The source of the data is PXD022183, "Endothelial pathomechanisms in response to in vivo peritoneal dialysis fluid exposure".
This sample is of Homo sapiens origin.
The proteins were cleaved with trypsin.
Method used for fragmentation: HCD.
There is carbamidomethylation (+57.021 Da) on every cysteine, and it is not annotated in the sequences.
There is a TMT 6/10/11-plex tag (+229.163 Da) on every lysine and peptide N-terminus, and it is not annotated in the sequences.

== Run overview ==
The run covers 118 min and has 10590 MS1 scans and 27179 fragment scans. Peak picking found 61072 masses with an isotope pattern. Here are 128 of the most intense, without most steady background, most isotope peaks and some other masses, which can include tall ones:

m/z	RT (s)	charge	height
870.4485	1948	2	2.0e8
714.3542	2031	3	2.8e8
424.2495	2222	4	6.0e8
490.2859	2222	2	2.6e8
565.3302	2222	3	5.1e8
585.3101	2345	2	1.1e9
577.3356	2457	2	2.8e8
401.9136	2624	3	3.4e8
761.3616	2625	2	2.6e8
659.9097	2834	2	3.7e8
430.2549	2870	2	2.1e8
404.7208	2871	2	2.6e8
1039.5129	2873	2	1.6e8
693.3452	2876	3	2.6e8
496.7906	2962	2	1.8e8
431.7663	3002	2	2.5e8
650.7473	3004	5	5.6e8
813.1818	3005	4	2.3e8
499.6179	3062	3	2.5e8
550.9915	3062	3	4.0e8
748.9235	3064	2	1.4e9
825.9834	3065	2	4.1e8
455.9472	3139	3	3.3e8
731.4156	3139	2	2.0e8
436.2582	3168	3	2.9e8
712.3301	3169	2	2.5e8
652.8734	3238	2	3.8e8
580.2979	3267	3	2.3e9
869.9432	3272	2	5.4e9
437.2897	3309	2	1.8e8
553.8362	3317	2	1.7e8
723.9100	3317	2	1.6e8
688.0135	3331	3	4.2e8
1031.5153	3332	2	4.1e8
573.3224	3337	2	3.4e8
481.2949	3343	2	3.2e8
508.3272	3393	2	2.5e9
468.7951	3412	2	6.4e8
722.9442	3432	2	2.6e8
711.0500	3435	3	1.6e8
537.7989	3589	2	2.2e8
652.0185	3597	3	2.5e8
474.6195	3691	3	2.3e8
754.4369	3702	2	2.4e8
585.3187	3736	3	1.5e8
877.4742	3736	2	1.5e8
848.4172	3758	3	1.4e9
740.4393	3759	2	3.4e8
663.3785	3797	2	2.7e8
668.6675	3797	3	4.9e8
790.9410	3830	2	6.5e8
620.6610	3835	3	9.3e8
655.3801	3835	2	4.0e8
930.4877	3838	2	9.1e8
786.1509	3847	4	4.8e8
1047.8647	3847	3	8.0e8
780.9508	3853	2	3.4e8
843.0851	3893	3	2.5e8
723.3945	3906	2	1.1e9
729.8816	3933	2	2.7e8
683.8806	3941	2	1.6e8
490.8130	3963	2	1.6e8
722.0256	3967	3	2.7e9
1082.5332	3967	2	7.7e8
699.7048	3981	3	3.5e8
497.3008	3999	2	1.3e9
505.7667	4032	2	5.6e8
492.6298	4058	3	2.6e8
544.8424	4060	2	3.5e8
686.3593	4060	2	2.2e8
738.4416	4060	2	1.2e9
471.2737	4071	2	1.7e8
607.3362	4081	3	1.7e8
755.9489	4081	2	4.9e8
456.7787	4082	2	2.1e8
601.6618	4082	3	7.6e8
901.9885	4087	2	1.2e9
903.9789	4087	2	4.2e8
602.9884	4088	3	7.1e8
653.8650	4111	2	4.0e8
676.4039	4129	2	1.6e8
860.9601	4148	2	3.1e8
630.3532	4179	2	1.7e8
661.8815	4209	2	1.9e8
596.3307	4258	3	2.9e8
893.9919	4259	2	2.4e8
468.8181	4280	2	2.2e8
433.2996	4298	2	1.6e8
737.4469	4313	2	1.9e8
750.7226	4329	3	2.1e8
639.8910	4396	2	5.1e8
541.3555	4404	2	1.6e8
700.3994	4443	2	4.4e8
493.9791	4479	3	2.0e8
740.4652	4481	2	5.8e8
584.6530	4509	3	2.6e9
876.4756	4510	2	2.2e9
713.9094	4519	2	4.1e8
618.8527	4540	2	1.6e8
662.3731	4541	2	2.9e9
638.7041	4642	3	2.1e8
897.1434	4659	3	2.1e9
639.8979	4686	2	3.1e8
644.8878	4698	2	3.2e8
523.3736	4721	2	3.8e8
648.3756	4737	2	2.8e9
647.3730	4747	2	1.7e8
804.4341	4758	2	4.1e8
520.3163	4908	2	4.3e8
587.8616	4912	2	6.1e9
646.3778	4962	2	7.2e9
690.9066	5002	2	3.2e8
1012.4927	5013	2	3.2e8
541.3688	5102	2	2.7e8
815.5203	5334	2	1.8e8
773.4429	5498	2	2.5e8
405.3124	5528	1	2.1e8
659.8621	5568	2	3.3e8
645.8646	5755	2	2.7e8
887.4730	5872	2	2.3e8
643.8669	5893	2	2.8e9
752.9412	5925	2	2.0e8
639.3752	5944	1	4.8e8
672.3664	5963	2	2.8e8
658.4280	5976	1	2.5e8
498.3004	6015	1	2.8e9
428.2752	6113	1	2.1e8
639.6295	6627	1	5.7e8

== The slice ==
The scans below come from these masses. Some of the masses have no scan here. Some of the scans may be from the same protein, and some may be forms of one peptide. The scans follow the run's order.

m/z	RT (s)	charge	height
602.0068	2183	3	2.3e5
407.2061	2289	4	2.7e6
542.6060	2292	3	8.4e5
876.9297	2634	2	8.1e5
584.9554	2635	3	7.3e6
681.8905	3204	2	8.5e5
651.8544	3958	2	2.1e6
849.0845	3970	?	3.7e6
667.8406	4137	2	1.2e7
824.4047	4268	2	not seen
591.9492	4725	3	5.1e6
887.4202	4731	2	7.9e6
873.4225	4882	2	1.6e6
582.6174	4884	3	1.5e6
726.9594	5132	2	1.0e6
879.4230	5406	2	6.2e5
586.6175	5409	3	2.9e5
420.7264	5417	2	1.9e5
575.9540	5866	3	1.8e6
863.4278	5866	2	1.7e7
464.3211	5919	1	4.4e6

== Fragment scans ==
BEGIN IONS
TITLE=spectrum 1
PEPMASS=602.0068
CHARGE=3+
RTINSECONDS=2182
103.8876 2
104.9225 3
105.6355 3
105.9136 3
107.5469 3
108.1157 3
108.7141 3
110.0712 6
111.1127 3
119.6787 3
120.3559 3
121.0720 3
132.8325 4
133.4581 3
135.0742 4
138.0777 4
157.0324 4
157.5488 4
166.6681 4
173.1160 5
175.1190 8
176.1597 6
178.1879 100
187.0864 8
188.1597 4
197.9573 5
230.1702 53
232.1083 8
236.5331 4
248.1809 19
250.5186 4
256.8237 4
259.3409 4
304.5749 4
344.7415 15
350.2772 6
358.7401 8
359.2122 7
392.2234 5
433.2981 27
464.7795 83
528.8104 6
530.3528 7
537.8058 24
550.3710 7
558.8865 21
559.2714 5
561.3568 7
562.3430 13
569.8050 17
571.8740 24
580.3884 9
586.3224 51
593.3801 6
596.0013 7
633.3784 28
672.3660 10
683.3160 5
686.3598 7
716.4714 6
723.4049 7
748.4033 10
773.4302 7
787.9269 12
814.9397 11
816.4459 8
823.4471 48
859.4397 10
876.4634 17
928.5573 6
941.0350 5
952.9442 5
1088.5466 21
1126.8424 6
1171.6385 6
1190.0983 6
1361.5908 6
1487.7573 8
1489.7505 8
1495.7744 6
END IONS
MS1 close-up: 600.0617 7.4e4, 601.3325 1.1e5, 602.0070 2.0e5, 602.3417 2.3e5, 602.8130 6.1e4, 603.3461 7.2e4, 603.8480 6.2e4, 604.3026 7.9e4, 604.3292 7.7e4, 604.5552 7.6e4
Best match: EKPDQDAEGK
Confidence: very strong, 99%
Protein: Brain acid soluble protein 1 (BASP1, P80723)
Peak identities:
b4 2+ 464.7795
cleaved tag 230.1702
b6 2+ 586.3224
y4 633.3784
y2 433.2981
y8 1088.5466
y6 876.4634
y3 562.3430
y6-NH3 859.4397
y5 748.4033
b2 2+ 358.7401
y9 2+ 723.4049
b8 2+ 686.3598
b1 359.2122
prec-H2O 3+ 596.0013
b5 2+ 528.8104
b4 928.5573
b2 716.4714
b6 1171.6385

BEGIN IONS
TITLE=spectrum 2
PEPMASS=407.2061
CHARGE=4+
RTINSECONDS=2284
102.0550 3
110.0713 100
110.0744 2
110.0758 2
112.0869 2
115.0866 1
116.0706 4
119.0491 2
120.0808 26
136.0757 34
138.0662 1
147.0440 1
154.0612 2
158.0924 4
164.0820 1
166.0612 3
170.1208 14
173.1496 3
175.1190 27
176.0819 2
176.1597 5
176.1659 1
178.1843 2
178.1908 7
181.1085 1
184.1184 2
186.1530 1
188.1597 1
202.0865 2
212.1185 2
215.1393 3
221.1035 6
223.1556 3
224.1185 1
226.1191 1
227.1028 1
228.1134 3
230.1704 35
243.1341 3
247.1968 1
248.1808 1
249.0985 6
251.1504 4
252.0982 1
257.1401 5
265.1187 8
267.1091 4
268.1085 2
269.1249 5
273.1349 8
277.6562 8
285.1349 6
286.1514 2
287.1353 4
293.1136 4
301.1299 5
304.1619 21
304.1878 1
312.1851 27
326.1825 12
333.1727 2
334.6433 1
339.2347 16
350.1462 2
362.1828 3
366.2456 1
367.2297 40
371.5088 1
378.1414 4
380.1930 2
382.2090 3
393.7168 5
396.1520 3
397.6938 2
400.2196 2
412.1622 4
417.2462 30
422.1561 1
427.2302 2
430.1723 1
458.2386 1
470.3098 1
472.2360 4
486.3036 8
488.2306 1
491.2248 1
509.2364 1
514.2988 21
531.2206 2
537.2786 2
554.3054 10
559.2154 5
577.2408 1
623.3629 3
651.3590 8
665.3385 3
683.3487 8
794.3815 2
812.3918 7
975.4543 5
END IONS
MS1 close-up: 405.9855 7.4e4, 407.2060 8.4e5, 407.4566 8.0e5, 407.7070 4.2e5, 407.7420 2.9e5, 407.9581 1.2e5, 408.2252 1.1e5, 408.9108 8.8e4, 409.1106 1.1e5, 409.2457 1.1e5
Best match: HFHYEEHLER
Confidence: very strong, 99%
Protein: Regulator of cell cycle RGCC (RGCC, Q9H4X1)
Peak identities:
immonium H 110.0713
b1 367.2297
cleaved tag 230.1704
immonium Y 136.0757
y3 417.2462
y1 175.1190
immonium F 120.0808
b2 514.2988
y2 304.1619
a1 339.2347
b3 2+ 326.1825
y4 554.3054
a2 486.3036
b3 651.3590
internal YE-CO 265.1187
y4 2+ 277.6562
y5 683.3487
internal HY-CO 273.1349
y6 812.3918
internal FH 285.1349
internal EH-H2O 249.0985
internal FH-CO 257.1401
y7 975.4543
internal HY 301.1299
internal HYEE 559.2154
internal EH 267.1091
internal HYE-H2O 412.1622
internal HL 251.1504
y2-NH3 287.1353
b5 2+ 472.2360
internal YE 293.1136
internal EEH-H2O 378.1414
y1-NH3 158.0924
internal EEH 396.1520
immonium E 102.0550
a3 623.3629
internal HL-CO 223.1556
internal LE-CO 215.1393
internal EHL-H2O 362.1828
y5-H2O 665.3385
internal LE 243.1341
y3-NH3 400.2196
y2-H2O 286.1514
internal EHL 380.1930
b1 2+ 184.1184
y5-H2O 2+ 333.1727
y6-H2O 794.3815
y4-NH3 537.2786
y6-H2O 2+ 397.6938
immonium R-NH3 112.0869
internal HYE 430.1723
y8 3+ 371.5088
y7 2+ 488.2306
internal EEHL 509.2364
internal FHYE 577.2408
internal YEE 422.1561

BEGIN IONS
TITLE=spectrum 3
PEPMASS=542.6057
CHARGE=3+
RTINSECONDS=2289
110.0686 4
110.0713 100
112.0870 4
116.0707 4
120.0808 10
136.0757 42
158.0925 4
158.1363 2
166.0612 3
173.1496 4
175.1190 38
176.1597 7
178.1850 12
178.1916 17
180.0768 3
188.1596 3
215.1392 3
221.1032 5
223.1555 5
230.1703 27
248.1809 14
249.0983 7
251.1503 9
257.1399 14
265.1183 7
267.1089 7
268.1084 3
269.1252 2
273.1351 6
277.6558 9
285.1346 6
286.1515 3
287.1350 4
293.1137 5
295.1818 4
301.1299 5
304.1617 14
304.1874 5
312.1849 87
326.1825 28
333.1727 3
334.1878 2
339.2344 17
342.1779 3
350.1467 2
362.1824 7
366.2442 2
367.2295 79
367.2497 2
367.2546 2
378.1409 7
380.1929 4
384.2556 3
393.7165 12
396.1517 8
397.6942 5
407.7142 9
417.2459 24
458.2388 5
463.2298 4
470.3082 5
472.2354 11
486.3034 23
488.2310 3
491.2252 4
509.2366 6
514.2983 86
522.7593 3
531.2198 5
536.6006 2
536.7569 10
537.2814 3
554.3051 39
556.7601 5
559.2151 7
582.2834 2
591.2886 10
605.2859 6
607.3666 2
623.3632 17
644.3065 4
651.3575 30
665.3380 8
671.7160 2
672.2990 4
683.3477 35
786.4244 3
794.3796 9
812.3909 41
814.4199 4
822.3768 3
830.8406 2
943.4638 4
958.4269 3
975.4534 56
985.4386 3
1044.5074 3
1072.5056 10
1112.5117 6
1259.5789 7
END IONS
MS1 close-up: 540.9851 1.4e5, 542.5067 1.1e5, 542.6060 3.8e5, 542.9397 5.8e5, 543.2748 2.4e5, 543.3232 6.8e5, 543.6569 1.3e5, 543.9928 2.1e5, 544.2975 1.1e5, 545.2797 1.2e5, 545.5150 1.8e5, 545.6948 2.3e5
Same neutral mass as scan 2, in a different charge state and at about the same time. The peaks in common include that scan's y2, y3, y4, y4 2+, y5, y6, y7 and y7 2+.
Best match: HFHYEEHLER
Confidence: very strong, 99%
Protein: Regulator of cell cycle RGCC (RGCC, Q9H4X1)
Peak identities:
immonium H 110.0713
b2 514.2983
b1 367.2295
y7 975.4534
immonium Y 136.0757
y6 812.3909
y4 554.3051
y1 175.1190
y5 683.3477
b3 651.3575
b3 2+ 326.1825
cleaved tag 230.1703
y3 417.2459
a2 486.3034
a1 339.2344
a3 623.3632
internal FH-CO 257.1399
y2 304.1617
b5 2+ 472.2354
b6 1072.5056
immonium F 120.0808
b6 2+ 536.7569
y6-H2O 794.3796
b4 2+ 407.7142
y4 2+ 277.6558
internal HL 251.1503
y5-H2O 665.3380
internal EEH 396.1517
y9 1259.5789
internal EHL-H2O 362.1824
internal EH 267.1089
internal EEH-H2O 378.1409
internal EH-H2O 249.0983
internal HYEE 559.2151
internal YE-CO 265.1183
y8 1112.5117
internal HY-CO 273.1351
b7 2+ 605.2859
internal EEHL 509.2366
internal FH 285.1346
internal HY 301.1299
y8 2+ 556.7601
internal YE 293.1137
y6-H2O 2+ 397.6942
internal HL-CO 223.1555
internal EHL 380.1929
b5 943.4638
y1-NH3 158.0925
b5-H2O 2+ 463.2298
y2-NH3 287.1350
b4 814.4199
immonium R-NH3 112.0870
y7-NH3 958.4269
y4-NH3 537.2814
y7 2+ 488.2310
y5-H2O 2+ 333.1727
y5 2+ 342.1779
a6 1044.5074
y2-H2O 286.1515
a4 786.4244
prec-H2O 3+ 536.6006

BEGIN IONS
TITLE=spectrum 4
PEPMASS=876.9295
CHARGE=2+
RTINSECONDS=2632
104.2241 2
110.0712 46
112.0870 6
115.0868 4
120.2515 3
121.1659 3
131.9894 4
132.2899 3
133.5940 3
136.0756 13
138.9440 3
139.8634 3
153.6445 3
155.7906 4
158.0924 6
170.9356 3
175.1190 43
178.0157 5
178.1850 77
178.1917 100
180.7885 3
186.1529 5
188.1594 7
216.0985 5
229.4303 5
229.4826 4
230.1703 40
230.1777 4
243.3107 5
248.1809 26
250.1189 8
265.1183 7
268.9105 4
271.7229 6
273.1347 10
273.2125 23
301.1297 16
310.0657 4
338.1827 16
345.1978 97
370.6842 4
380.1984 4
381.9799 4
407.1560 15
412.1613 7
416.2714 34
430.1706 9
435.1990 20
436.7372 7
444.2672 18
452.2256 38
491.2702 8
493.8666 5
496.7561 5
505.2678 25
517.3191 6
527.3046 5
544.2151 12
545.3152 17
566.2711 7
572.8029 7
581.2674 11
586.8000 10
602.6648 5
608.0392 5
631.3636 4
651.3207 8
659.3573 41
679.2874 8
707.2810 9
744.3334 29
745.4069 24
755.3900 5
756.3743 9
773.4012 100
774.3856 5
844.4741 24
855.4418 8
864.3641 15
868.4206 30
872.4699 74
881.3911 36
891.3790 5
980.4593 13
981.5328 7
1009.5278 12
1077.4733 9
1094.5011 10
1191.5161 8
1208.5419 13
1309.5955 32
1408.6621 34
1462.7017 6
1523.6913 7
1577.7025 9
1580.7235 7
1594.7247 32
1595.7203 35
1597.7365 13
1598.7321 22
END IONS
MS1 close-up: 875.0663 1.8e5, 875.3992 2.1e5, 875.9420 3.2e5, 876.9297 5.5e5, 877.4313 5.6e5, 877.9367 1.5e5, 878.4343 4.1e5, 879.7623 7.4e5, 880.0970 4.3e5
Best match: DVTNNVHYENYR
Confidence: very strong, 99%
Protein: Septin-7 (SEPTIN7, Q16181)
Peak identities:
b5 773.4012
b1 345.1978
b6 872.4699
immonium H 110.0712
y1 175.1190
b4 659.3573
cleaved tag 230.1703
y3 452.2256
y6 881.3911
a2 416.2714
y11 1408.6621
y10 1309.5955
prec-NH3 2+ 868.4206
y5 744.3334
b7 2+ 505.2678
a5 745.4069
a6 844.4741
y3-NH3 435.1990
b2 444.2672
b3 545.3152
y2 338.1827
internal HY 301.1297
internal YEN 407.1560
y6-NH3 864.3641
y7 980.4593
y9 1208.5419
immonium Y 136.0756
b7 1009.5278
internal HYEN 544.2151
y4 581.2674
b8 2+ 586.8000
internal HY-CO 273.1347
y8 1094.5011
y8-NH3 1077.4733
b5-NH3 756.3743
internal HYE 430.1706
b6-NH3 855.4418
b9 2+ 651.3207
y9-NH3 1191.5161
internal HYE-H2O 412.1613
a7 981.5328
y1-NH3 158.0924
immonium R-NH3 112.0870
a3 517.3191
internal TN 216.0985
b3-H2O 527.3046
b7-NH3 2+ 496.7561
b5-H2O 755.3900
a4 631.3636

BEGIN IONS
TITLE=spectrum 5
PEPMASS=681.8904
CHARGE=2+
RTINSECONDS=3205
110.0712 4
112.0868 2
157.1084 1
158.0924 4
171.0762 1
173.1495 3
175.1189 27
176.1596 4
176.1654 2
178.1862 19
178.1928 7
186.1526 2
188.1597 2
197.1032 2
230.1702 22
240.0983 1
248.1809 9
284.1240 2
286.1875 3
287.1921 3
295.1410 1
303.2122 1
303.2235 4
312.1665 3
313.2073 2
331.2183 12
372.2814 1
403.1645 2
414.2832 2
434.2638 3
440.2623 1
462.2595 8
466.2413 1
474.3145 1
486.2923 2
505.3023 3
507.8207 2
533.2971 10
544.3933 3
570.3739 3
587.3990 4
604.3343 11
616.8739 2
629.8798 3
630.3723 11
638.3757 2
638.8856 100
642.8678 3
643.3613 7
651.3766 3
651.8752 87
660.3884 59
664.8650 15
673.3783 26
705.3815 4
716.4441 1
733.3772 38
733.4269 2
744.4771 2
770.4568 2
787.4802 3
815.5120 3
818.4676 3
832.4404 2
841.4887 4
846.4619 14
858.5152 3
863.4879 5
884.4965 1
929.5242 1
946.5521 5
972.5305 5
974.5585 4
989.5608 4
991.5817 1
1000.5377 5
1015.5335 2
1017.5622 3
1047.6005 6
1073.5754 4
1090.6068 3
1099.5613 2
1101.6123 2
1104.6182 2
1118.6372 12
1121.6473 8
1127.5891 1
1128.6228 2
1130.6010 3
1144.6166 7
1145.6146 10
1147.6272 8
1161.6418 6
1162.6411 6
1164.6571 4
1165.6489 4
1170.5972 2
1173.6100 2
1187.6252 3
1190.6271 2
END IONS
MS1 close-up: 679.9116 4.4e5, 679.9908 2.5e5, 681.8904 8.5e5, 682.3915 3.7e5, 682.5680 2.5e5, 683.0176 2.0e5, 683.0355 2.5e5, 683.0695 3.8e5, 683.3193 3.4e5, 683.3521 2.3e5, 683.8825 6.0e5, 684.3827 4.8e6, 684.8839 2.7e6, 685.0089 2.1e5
Best match: TMAAEVLSRR
Confidence: strong, 95%
Protein: BOS complex subunit NCLN (NCLN, Q969V3)
Peak identities:
b5 733.3772
y1 175.1189
prec-NH3 2+ 673.3783
cleaved tag 230.1702
b1 331.2183
b4 604.3343
b3 533.2971
b2 462.2595
y1-NH3 158.0924
a1 303.2235
a5 705.3815
a2 434.2638
a3 505.3023
y9-NH3 1015.5335
immonium R-NH3 112.0868
internal MAAE 403.1645
b6 832.4404
y1-H2O 157.1084
y8-NH3 884.4965

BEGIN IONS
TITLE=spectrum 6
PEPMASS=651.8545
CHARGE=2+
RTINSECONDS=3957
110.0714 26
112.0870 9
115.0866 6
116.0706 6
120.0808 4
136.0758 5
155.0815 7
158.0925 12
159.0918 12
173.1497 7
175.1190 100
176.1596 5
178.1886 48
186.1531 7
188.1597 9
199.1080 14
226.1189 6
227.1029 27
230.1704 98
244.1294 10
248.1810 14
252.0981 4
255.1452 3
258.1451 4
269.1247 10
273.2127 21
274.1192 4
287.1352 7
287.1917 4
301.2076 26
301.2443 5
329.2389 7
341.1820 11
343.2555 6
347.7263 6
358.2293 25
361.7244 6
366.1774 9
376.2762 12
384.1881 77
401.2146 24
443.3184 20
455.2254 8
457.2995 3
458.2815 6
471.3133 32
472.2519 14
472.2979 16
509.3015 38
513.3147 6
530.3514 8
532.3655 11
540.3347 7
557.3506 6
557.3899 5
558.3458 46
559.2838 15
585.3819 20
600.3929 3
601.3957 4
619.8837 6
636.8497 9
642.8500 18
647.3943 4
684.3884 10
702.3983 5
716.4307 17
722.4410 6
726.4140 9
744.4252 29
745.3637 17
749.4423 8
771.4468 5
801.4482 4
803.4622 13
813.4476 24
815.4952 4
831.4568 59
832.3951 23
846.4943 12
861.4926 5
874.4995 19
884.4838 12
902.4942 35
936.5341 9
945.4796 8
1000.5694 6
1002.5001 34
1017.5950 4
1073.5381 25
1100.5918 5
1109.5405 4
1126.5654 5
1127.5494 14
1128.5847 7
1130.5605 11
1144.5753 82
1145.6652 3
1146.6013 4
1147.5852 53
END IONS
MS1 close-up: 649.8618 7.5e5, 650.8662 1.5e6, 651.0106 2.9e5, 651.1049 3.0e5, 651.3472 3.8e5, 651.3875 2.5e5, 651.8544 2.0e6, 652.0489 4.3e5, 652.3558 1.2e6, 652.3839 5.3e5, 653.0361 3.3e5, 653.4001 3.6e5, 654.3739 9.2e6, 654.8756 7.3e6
Best match: AGLSWSAPER
Confidence: very strong, 99%
Protein: Bcl-2-related ovarian killer protein (BOK, Q9UMX3)
Peak identities:
y1 175.1190
cleaved tag 230.1704
y3-NH3 384.1881
b6 831.4568
b4 558.3458
b7 902.4942
y9 1002.5001
b3 471.3133
b5 744.4252
internal PE 227.1029
b1 301.2076
b2 358.2293
b6-H2O 813.4476
y3 401.2146
y7 832.3951
a1 273.2127
a3 443.3184
a7 874.4995
prec-H2O 2+ 642.8500
a5 716.4307
y6 745.3637
y5 559.2838
internal PE-CO 199.1080
y4 472.2519
a6 803.4622
immonium W 159.0918
y1-NH3 158.0925
b7-H2O 884.4838
b5-H2O 726.4140
immonium R-NH3 112.0870
y4-NH3 455.2254
a4 530.3514
y8 945.4796
y2-NH3 287.1352
b9 1128.5847
b4-H2O 540.3347
a9 1100.5918
internal SW 274.1192
internal GLS 258.1451

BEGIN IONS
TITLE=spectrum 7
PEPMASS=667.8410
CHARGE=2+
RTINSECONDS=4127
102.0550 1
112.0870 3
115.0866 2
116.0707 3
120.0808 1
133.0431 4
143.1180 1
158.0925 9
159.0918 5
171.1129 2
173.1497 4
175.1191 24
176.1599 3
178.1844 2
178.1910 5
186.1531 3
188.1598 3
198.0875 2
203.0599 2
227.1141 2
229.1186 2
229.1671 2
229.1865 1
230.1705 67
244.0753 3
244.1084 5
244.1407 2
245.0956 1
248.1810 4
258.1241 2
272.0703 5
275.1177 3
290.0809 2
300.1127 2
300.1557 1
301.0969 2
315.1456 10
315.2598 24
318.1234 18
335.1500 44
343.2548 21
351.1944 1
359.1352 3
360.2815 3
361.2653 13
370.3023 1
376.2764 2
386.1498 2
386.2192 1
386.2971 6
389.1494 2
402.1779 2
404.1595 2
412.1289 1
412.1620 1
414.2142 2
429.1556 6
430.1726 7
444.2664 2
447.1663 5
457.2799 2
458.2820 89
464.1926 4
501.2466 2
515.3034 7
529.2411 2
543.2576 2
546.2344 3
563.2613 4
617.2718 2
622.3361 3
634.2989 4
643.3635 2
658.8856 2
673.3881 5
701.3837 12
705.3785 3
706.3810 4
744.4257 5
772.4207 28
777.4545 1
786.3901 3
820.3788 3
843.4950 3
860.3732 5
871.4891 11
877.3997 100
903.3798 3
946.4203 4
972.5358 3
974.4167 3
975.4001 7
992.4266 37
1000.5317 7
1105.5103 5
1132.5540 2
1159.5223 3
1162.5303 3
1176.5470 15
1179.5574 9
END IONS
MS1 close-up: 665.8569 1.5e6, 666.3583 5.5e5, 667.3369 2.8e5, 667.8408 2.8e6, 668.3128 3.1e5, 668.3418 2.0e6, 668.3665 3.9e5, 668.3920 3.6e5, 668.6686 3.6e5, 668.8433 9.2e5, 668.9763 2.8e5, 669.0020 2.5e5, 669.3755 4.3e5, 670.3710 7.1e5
Best match: IN[Deamidated]GWAVECR
Confidence: very strong, 99%
Protein: Propionyl-CoA carboxylase alpha chain, mitochondrial (PCCA, P05165)
Peak identities:
y7 877.3997
b2 458.2820
cleaved tag 230.1705
y2 335.1500
y8 992.4266
b5 772.4207
a1 315.2598
y1 175.1191
b1 343.2548
y2-NH3 318.1234
b4 701.3837
b6 871.4891
internal GWA 315.1456
y1-NH3 158.0925
internal N[Deamidated]GWA 430.1726
b7 1000.5317
b3 515.3034
y8-NH3 975.4001
a5 744.4257
a4 673.3881
y3-NH3 447.1663
internal EC-H2O 272.0703
y7-NH3 860.3732
internal GW 244.1084
immonium W 159.0918
y3 464.1926
immonium C(cam) 133.0431
y5 634.2989
y4 563.2613
y4-NH3 546.2344
y6 820.3788
a6 843.4950
immonium R-NH3 112.0870
y8-H2O 974.4167
a7 972.5358
internal N[Deamidated]GW 359.1352
internal EC 290.0809
internal VE 229.1186
y5-NH3 617.2718
y6-NH3 2+ 402.1779
internal GWAV 414.2142
internal WA 258.1241
internal AV 171.1129
internal VEC 389.1494
immonium E 102.0550
internal AV-CO 143.1180
internal AVE 300.1557

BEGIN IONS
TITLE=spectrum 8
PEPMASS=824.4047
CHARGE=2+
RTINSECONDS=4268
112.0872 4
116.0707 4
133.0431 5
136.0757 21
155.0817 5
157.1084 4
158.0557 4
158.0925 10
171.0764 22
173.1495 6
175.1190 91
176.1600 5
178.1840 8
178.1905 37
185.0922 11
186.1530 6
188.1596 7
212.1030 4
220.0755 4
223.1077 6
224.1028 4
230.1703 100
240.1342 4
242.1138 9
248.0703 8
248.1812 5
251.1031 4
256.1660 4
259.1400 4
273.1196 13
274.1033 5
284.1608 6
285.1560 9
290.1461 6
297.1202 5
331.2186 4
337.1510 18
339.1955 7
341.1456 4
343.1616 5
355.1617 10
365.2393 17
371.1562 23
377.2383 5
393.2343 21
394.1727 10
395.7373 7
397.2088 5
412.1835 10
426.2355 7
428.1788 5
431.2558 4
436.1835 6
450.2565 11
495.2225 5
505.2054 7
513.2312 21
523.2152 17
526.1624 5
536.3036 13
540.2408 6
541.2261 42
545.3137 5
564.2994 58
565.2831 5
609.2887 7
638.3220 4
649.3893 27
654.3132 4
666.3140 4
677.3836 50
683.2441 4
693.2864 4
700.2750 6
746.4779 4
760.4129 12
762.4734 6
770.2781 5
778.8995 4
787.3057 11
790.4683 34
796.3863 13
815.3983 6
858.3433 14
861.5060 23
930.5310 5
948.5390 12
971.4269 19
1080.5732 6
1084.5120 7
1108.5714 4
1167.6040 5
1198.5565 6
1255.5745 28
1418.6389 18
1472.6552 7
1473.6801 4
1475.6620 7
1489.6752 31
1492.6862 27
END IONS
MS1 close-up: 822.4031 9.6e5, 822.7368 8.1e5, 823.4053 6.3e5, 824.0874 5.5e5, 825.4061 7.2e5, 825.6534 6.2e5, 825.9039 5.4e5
Best match: YGNILASCSYDR
Confidence: very strong, 99%
Protein: Protein SEC13 homolog (SEC13, P55735)
Peak identities:
cleaved tag 230.1703
y1 175.1190
b3 564.2994
b4 677.3836
b5 790.4683
y11 1255.5745
a4 649.3893
b6 861.5060
immonium Y 136.0757
b1 393.2343
y8 971.4269
y4-NH3 523.2152
a1 365.2393
y7 858.3433
y2-NH3 273.1196
a3 536.3036
b7 948.5390
y6 787.3057
b2 450.2565
y1-NH3 158.0925
internal GNI 285.1560
internal SC 248.0703
y9 1084.5120
internal SY-CO 223.1077
a5 762.4734
y2 290.1461
y3-NH3 436.1835
y5 700.2750
prec-H2O 2+ 815.3983
a8 1080.5732
y4 540.2408
y10 1198.5565
immonium C(cam) 133.0431
internal CSYD 526.1624
b7-H2O 930.5310
y6-NH3 770.2781
internal SY 251.1031
b11 1473.6801
immonium R-NH3 112.0872
y5-NH3 683.2441
b8 1108.5714
y1-H2O 157.1084
internal SC-CO 220.0755

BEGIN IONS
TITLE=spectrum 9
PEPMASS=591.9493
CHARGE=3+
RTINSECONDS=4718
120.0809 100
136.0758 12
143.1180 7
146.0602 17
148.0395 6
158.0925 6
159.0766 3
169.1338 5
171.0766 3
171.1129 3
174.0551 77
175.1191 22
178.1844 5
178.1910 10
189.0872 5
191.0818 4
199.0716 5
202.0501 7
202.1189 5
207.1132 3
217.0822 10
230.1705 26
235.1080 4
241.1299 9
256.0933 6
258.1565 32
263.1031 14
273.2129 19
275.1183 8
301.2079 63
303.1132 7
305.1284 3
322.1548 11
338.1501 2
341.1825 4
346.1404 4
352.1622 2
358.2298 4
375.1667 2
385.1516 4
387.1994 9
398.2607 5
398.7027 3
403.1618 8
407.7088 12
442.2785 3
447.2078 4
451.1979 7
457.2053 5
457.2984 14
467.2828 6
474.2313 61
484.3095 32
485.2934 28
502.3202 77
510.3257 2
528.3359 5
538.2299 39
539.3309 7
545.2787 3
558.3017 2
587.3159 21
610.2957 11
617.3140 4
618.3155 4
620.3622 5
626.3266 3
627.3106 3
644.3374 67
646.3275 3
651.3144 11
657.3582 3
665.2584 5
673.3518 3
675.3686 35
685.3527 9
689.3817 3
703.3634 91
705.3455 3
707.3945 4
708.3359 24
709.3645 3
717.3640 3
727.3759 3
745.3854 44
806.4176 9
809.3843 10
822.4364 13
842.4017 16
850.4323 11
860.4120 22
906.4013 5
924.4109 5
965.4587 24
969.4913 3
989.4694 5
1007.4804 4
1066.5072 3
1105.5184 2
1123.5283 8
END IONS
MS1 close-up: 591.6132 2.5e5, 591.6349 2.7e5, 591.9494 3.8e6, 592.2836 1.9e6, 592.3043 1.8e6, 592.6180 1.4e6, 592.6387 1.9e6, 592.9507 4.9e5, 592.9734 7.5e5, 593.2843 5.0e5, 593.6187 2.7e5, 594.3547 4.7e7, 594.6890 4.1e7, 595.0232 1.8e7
Best match: APSW[Dioxidation]FDTGLSEM[Oxidation]R
Confidence: strong, 90%
Protein: Alpha-crystallin B chain (CRYAB, P02511)
Peak identities:
immonium F 120.0809
b4 703.3634
y6-CH4SO 644.3374
b1 301.2079
y4-CH4SO 474.2313
y7-CH4SO 745.3854
y4 538.2299
a4 675.3686
y2-CH4SO 258.1565
b3 485.2934
cleaved tag 230.1705
y6 708.3359
b6 965.4587
y1 175.1191
y8-CH4SO 860.4120
y5-CH4SO 587.3159
a1 273.2129
a3 457.2984
a5 822.4364
y2 322.1548
y5 651.3144
b5 850.4323
y7 809.3843
b4-H2O 685.3527
y3-CH4SO 387.1994
b8 1123.5283
internal PSW[Dioxidation] 403.1618
y3 451.1979
y1-NH3 158.0925
b3-H2O 467.2828
b2 398.2607
y8 924.4109
internal PSW[Dioxidation]FD 665.2584
y8-H2O 906.4013
internal PSW[Dioxidation]-H2O 385.1516
y9-CH4SO 1007.4804
y2-NH3 305.1284
b7 1066.5072
b8-H2O 1105.5184

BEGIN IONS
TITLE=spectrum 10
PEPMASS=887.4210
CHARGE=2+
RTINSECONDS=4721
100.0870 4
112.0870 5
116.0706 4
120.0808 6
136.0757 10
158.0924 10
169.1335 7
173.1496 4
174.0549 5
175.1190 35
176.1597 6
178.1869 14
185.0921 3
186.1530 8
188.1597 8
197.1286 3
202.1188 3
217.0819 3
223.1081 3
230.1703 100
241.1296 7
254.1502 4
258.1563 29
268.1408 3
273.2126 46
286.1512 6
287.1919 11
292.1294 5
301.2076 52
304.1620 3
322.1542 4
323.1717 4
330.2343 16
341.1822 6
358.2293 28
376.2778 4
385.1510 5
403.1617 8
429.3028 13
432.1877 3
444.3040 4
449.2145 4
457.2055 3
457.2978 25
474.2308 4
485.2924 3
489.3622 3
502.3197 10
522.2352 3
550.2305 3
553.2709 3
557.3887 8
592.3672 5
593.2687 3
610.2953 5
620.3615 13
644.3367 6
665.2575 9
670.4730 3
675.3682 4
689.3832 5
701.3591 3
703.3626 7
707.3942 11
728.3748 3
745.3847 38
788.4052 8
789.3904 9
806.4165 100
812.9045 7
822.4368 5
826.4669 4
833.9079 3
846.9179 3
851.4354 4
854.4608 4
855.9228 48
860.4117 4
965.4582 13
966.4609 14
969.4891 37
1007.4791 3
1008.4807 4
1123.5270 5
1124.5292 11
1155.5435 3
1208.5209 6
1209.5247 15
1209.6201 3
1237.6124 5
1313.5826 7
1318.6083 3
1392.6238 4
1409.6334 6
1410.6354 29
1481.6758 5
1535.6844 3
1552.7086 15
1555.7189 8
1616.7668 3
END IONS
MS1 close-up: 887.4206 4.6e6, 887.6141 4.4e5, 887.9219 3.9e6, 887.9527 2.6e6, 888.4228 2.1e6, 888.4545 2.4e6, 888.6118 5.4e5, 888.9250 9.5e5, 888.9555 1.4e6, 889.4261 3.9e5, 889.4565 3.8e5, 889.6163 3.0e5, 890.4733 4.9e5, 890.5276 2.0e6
Same neutral mass as scan 9, in a different charge state and at about the same time. The peaks in common include scan 9's b1, b3, b4, b6, b8, y1 and y2.
Best match: APSW[Dioxidation]FDTGLSEM[Oxidation]R
Confidence: weak, 50%
Other possibilities: other - weak, 50%
Protein: Alpha-crystallin B chain (CRYAB, P02511), if the peptide is right
Peak identities:
cleaved tag 230.1703
b1 301.2076
a1 273.2126
y7-CH4SO 745.3847
y1 175.1190
y2-CH4SO 258.1563
a3 457.2978
b6 13C 966.4609
b6 965.4582
y1-NH3 158.0924
b4 703.3626
y12-CH4SO 1409.6334
y6-CH4SO 644.3367
immonium F 120.0808
b8 1123.5270
immonium R-NH3 112.0870
y8-CH4SO 860.4117
y4-CH4SO 474.2308
a4 675.3682
y2 322.1542
b3 485.2924
y9-CH4SO 1007.4791

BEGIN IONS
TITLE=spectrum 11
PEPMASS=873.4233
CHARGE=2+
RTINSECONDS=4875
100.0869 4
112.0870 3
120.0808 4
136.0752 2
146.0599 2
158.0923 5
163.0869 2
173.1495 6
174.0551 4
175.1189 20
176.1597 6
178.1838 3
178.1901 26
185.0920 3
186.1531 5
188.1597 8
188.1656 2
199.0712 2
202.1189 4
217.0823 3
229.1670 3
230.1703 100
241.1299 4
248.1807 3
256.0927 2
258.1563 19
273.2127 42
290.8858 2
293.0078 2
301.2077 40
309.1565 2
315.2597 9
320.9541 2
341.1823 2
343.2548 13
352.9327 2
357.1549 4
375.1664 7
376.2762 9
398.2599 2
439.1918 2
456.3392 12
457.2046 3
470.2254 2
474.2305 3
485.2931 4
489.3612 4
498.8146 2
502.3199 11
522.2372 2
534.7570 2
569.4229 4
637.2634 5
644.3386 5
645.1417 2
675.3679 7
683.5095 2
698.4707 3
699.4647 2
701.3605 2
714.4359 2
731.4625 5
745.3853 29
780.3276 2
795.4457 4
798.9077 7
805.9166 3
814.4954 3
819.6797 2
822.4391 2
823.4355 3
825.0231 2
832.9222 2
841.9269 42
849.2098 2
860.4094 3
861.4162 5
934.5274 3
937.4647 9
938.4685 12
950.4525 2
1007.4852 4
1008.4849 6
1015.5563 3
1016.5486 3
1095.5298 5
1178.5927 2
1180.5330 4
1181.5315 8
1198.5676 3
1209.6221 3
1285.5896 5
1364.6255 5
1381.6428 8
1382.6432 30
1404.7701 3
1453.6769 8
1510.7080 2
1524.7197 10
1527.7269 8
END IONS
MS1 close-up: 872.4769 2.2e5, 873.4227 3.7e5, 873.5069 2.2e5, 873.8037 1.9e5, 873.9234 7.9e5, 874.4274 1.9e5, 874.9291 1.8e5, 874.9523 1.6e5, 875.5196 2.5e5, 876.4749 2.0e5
Against scan 9, the neutral mass is about 27.99 Da lighter. Shared peaks include that scan's b1, b2, b3 and y1. Shifted by that mass: scan 9's b4 to 675.3679, b5 to 822.4391, b6 to 937.4647, b8 to 1095.5298.
Best match: APSW[Trp->Kynurenin]FDTGLSEM[Oxidation]R
Confidence: strong, 90%
Protein: Alpha-crystallin B chain (CRYAB, P02511)
Peak identities:
cleaved tag 230.1703
a1 273.2127
b1 301.2077
y7-CH4SO 745.3853
y1 175.1189
y2-CH4SO 258.1563
b6 937.4647
y12-CH4SO 1381.6428
b4 675.3679
y9-CH4SO 13C 1008.4849
b8 1095.5298
y1-NH3 158.0923
y6-CH4SO 644.3386
y9-CH4SO 1007.4852
b3 485.2931
immonium F 120.0808
y4-CH4SO 474.2305
immonium R-NH3 112.0870
y8-CH4SO 860.4094
b5 822.4391
b2 398.2599

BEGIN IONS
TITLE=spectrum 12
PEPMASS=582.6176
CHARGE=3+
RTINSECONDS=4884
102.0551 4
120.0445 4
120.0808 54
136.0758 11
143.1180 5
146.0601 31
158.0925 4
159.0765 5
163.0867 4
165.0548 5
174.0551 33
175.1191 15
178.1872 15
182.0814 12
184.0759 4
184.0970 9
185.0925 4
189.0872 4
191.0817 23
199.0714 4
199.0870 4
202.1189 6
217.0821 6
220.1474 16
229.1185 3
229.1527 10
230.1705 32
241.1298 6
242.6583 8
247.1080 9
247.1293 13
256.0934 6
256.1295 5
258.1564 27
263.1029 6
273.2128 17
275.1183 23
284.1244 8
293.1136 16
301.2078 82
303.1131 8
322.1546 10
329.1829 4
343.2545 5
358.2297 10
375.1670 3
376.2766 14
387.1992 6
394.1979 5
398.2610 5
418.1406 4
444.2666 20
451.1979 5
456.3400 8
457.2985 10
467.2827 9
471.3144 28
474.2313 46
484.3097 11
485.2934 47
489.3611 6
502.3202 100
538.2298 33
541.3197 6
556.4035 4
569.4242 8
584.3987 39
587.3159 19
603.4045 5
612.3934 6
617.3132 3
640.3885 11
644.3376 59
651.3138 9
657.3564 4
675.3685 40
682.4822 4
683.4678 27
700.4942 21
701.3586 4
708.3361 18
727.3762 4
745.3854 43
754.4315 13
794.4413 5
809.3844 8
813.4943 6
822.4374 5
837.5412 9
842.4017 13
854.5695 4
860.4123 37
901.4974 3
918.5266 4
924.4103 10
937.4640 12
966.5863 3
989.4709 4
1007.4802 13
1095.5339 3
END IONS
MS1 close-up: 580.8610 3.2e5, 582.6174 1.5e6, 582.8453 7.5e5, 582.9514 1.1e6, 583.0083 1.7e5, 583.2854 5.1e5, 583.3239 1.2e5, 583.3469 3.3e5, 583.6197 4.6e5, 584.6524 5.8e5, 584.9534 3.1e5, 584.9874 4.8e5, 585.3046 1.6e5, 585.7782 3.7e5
Same neutral mass as scan 11, in a different charge state and at about the same time. Recurring here: that scan's b1, b2, b3, b4, b5, b6, b8 and y1.
Best match: APSW[Trp->Kynurenin]FDTGLSEM[Oxidation]R
Confidence: strong, 90%
Protein: Alpha-crystallin B chain (CRYAB, P02511)
Peak identities:
b1 301.2078
y6-CH4SO 644.3376
immonium F 120.0808
b3 485.2934
y4-CH4SO 474.2313
y7-CH4SO 745.3854
b4 675.3685
y8-CH4SO 860.4123
y4 538.2298
cleaved tag 230.1705
y2-CH4SO 258.1564
y5-CH4SO 587.3159
y6 708.3361
a1 273.2128
y1 175.1191
y9-CH4SO 1007.4802
b6 937.4640
a3 457.2985
y8 924.4103
y2 322.1546
b3-H2O 467.2827
y5 651.3138
y7 809.3844
y3-CH4SO 387.1992
a5 794.4413
b2 398.2610
y3 451.1979
b5 822.4374
b4-H2O 657.3564
immonium E 102.0551
y1-NH3 158.0925
b8 1095.5339
internal PSW[Trp->Kynurenin] 375.1670

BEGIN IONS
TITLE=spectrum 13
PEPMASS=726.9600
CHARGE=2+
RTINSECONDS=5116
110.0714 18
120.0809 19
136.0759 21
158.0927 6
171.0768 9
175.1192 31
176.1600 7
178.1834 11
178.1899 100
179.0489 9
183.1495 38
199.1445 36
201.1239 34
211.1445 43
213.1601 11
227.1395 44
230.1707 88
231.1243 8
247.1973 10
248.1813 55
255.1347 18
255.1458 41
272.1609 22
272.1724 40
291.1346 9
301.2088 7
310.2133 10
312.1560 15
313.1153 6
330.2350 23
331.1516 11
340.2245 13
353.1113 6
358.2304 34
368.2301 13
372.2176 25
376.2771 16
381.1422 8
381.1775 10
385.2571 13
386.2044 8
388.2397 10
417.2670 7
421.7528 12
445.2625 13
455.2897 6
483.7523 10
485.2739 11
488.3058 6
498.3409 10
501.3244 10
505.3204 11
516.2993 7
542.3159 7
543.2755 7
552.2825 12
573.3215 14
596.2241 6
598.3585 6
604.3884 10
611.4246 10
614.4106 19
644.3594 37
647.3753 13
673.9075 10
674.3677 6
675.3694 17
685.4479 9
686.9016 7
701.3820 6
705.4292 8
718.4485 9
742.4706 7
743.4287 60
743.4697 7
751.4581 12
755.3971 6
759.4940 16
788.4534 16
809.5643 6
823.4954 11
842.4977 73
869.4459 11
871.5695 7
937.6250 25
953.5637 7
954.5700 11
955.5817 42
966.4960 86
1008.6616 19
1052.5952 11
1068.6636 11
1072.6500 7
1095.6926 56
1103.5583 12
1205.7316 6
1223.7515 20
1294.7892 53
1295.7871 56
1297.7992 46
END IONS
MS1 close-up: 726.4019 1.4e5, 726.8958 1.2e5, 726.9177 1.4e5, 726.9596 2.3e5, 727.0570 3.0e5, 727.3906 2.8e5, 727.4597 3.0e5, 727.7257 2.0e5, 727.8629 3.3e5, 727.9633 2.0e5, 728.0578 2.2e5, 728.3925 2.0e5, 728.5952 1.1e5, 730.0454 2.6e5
Best match: QSAGAVVIILPR
Confidence: very strong, 99%
Protein: BOS complex subunit NCLN (NCLN, Q969V3)
Peak identities:
cleaved tag 230.1707
b7 842.4977
b6 743.4287
y11 1095.6926
b8 955.5817
y2-NH3 255.1458
y2 272.1724
b5 644.3594
b1 358.2304
y1 175.1192
y9 937.6250
a1 330.2350
y10 1008.6616
b4 573.3215
b2 445.2625
y3 385.2571
y3-NH3 368.2301
b9 1068.6636
y4 498.3409
y5 611.4246
prec-NH3 2+ 718.4485
b3 516.2993
a2 417.2670
y7 809.5643
y1-NH3 158.0927
a3 488.3058

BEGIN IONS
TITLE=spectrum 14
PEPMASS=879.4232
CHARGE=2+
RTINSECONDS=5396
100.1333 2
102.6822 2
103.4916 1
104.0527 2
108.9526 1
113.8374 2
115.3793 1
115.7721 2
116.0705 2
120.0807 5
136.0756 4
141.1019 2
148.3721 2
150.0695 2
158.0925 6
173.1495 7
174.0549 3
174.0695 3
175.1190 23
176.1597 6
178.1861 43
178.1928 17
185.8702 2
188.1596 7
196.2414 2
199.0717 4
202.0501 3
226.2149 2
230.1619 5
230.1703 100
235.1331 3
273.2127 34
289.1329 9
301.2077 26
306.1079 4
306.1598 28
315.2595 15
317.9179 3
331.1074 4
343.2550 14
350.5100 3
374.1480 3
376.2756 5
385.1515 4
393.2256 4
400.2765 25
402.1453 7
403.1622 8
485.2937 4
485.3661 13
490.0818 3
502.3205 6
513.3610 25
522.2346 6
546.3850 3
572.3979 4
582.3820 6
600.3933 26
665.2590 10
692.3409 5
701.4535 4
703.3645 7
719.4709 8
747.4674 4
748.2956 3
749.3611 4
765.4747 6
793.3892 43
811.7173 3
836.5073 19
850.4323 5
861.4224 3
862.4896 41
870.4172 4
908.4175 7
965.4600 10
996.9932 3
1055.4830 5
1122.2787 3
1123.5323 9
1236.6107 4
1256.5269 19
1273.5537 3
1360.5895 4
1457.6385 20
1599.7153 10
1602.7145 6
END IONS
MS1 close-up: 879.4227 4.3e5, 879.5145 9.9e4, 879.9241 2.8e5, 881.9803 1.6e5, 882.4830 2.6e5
Against scan 9, the neutral mass is about 15.99 Da lighter. Shared peaks include that scan's b1, b3, b4, b5, b6, b8 and y1. Moved by the same mass: scan 9's y2 to 306.1598, y4 to 522.2346, y6 to 692.3409, y7 to 793.3892, y8 to 908.4175.
Best match: APSW[Dioxidation]FDTGLSEMR
Confidence: strong, 90%
Protein: Alpha-crystallin B chain (CRYAB, P02511)
Peak identities:
cleaved tag 230.1703
y7 793.3892
a1 273.2127
y2 306.1598
b1 301.2077
y1 175.1190
y12 1457.6385
y10-NH3 1256.5269
internal PSW[Dioxidation]FD 665.2590
b6 965.4600
y2-NH3 289.1329
b8 1123.5323
internal PSW[Dioxidation] 403.1622
b4 703.3645
y8 908.4175
y1-NH3 158.0925
y4 522.2346
y6 692.3409
b5 850.4323
immonium F 120.0807
y9 1055.4830
y11 1360.5895
internal PSW[Dioxidation]-H2O 385.1515
b9 1236.6107
b3 485.2937
prec-H2O 2+ 870.4172
y10 1273.5537
immonium M 104.0527

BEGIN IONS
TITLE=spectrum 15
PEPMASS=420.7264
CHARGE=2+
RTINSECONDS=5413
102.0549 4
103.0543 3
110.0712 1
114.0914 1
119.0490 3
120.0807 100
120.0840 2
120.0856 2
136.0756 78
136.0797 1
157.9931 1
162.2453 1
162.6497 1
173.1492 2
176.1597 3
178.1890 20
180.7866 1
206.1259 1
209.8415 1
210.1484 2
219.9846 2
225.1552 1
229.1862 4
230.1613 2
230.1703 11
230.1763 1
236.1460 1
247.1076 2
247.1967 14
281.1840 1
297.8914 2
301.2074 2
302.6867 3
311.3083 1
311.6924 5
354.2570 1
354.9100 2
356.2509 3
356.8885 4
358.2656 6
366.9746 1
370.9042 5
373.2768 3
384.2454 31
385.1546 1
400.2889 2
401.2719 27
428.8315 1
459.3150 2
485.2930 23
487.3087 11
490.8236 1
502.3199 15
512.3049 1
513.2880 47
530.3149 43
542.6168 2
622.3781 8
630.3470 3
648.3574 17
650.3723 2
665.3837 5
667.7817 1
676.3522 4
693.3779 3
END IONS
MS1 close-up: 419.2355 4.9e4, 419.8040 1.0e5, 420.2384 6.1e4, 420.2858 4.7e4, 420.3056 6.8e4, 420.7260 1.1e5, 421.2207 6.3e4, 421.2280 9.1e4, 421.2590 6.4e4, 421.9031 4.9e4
Best match: no reliable match

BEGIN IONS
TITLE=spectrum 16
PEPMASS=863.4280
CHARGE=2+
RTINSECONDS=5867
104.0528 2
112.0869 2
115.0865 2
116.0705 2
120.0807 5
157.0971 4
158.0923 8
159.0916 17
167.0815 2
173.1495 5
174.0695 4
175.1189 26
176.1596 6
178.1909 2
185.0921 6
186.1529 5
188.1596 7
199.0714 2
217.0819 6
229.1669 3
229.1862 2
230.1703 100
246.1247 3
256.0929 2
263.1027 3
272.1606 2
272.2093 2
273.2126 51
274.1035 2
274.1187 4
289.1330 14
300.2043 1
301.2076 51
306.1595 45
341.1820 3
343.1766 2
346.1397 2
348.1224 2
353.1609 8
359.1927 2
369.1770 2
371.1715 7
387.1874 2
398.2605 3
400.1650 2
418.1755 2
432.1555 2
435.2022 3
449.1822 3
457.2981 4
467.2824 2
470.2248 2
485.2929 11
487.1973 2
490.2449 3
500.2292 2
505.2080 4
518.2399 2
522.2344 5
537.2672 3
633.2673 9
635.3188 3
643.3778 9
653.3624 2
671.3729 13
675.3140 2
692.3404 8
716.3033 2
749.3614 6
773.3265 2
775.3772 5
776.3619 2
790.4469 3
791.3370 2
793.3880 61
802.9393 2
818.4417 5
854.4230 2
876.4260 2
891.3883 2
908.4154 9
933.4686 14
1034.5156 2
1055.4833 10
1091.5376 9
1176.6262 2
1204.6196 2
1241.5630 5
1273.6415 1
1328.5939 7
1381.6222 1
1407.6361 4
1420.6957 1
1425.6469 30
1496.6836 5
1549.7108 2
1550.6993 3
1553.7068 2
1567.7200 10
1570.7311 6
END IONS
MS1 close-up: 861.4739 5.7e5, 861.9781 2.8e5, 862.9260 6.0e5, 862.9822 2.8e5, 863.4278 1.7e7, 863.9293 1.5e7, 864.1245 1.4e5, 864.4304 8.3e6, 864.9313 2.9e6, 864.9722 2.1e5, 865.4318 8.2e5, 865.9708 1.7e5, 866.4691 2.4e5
Relative to scan 14, this peptide measures about 31.99 Da lighter. Recurring here: that scan's b3, y1, y2, y4, y6, y7, y8 and y9. Moved by the same mass: that scan's b4 to 671.3729, b5 to 818.4417, b6 to 933.4686, b8 to 1091.5376, b9 to 1204.6196.
Best match: APSWFDTGLSEMR
Confidence: very strong, 99%
Protein: Alpha-crystallin B chain (CRYAB, P02511)
Peak identities:
cleaved tag 230.1703
y7 793.3880
a1 273.2126
b1 301.2076
y2 306.1595
y12 1425.6469
y1 175.1189
immonium W 159.0916
b6 933.4686
y2-NH3 289.1330
b4 671.3729
b3 485.2929
y9 1055.4833
a4 643.3778
y8 908.4154
internal PSWFD 633.2673
b8 1091.5376
y1-NH3 158.0923
internal PSW-H2O 353.1609
y6 692.3404
internal PSW 371.1715
y11 1328.5939
internal PS 185.0921
internal DT 217.0819
y10 1241.5630
b5 818.4417
immonium F 120.0807
y4 522.2344
y7-H2O 775.3772
internal SW 274.1187
y4-NH3 505.2080
y12-H2O 1407.6361
a3 457.2981
internal PS-CO 157.0971
y3 435.2022
b2 398.2605
a5 790.4469
internal FD 263.1027
y5 635.3188
internal WFD 449.1822
internal SW-CO 246.1247
b7 1034.5156
internal PSWF 518.2399
immonium R-NH3 112.0869
y7-NH3 776.3619
immonium M 104.0528
internal DTGL 387.1874
internal DTG-H2O 256.0929
internal TGLS 359.1927
y8-NH3 891.3883
internal PS-H2O 167.0815
internal DT-H2O 199.0714
prec-H2O 2+ 854.4230
internal TGL 272.1606
y6-NH3 675.3140
b3-H2O 467.2824
b9 1204.6196
b4-H2O 653.3624
a9 1176.6262
internal DTG 274.1035
internal SEM 348.1224
y3-NH3 418.1755
b11 1420.6957
b10-H2O 1273.6415

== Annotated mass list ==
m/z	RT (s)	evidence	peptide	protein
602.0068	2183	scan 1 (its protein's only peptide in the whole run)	EKPDQDAEGK	BASP1 (rests on one peptide)
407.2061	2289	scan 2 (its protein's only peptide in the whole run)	HFHYEEHLER	RGCC (rests on one peptide)
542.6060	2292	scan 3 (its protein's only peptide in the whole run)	HFHYEEHLER	RGCC (rests on one peptide)
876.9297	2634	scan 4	DVTNNVHYENYR	SEPTIN7
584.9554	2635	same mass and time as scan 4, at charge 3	DVTNNVHYENYR	SEPTIN7
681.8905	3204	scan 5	TMAAEVLSRR	NCLN
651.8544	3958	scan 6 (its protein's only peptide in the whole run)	AGLSWSAPER	BOK (rests on one peptide)
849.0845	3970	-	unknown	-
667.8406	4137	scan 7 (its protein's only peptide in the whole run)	IN[Deamidated]GWAVECR	PCCA (rests on one peptide)
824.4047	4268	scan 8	YGNILASCSYDR	SEC13
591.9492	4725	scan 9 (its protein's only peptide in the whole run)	APSW[Dioxidation]FDTGLSEM[Oxidation]R	CRYAB (rests on one peptide)
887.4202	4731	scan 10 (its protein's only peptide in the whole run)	APSW[Dioxidation]FDTGLSEM[Oxidation]R (uncertain)	CRYAB, if the peptide is right (rests on one peptide)
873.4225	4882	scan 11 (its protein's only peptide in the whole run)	APSW[Trp->Kynurenin]FDTGLSEM[Oxidation]R	CRYAB (rests on one peptide)
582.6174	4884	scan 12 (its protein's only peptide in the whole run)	APSW[Trp->Kynurenin]FDTGLSEM[Oxidation]R	CRYAB (rests on one peptide)
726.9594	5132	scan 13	QSAGAVVIILPR	NCLN
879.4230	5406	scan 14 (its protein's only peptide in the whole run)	APSW[Dioxidation]FDTGLSEMR	CRYAB (rests on one peptide)
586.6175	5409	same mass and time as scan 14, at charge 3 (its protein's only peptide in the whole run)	APSW[Dioxidation]FDTGLSEMR	CRYAB (rests on one peptide)
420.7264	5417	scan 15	unknown	-
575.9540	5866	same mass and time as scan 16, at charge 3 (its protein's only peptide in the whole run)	APSWFDTGLSEMR	CRYAB (rests on one peptide)
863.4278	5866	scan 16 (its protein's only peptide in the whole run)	APSWFDTGLSEMR	CRYAB (rests on one peptide)
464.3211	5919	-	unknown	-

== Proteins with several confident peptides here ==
- Scans 5 and 13: 2 peptides of BOS complex subunit NCLN (NCLN, Q969V3). These scans cover residues 74-83 and 103-114 of its 563 residues.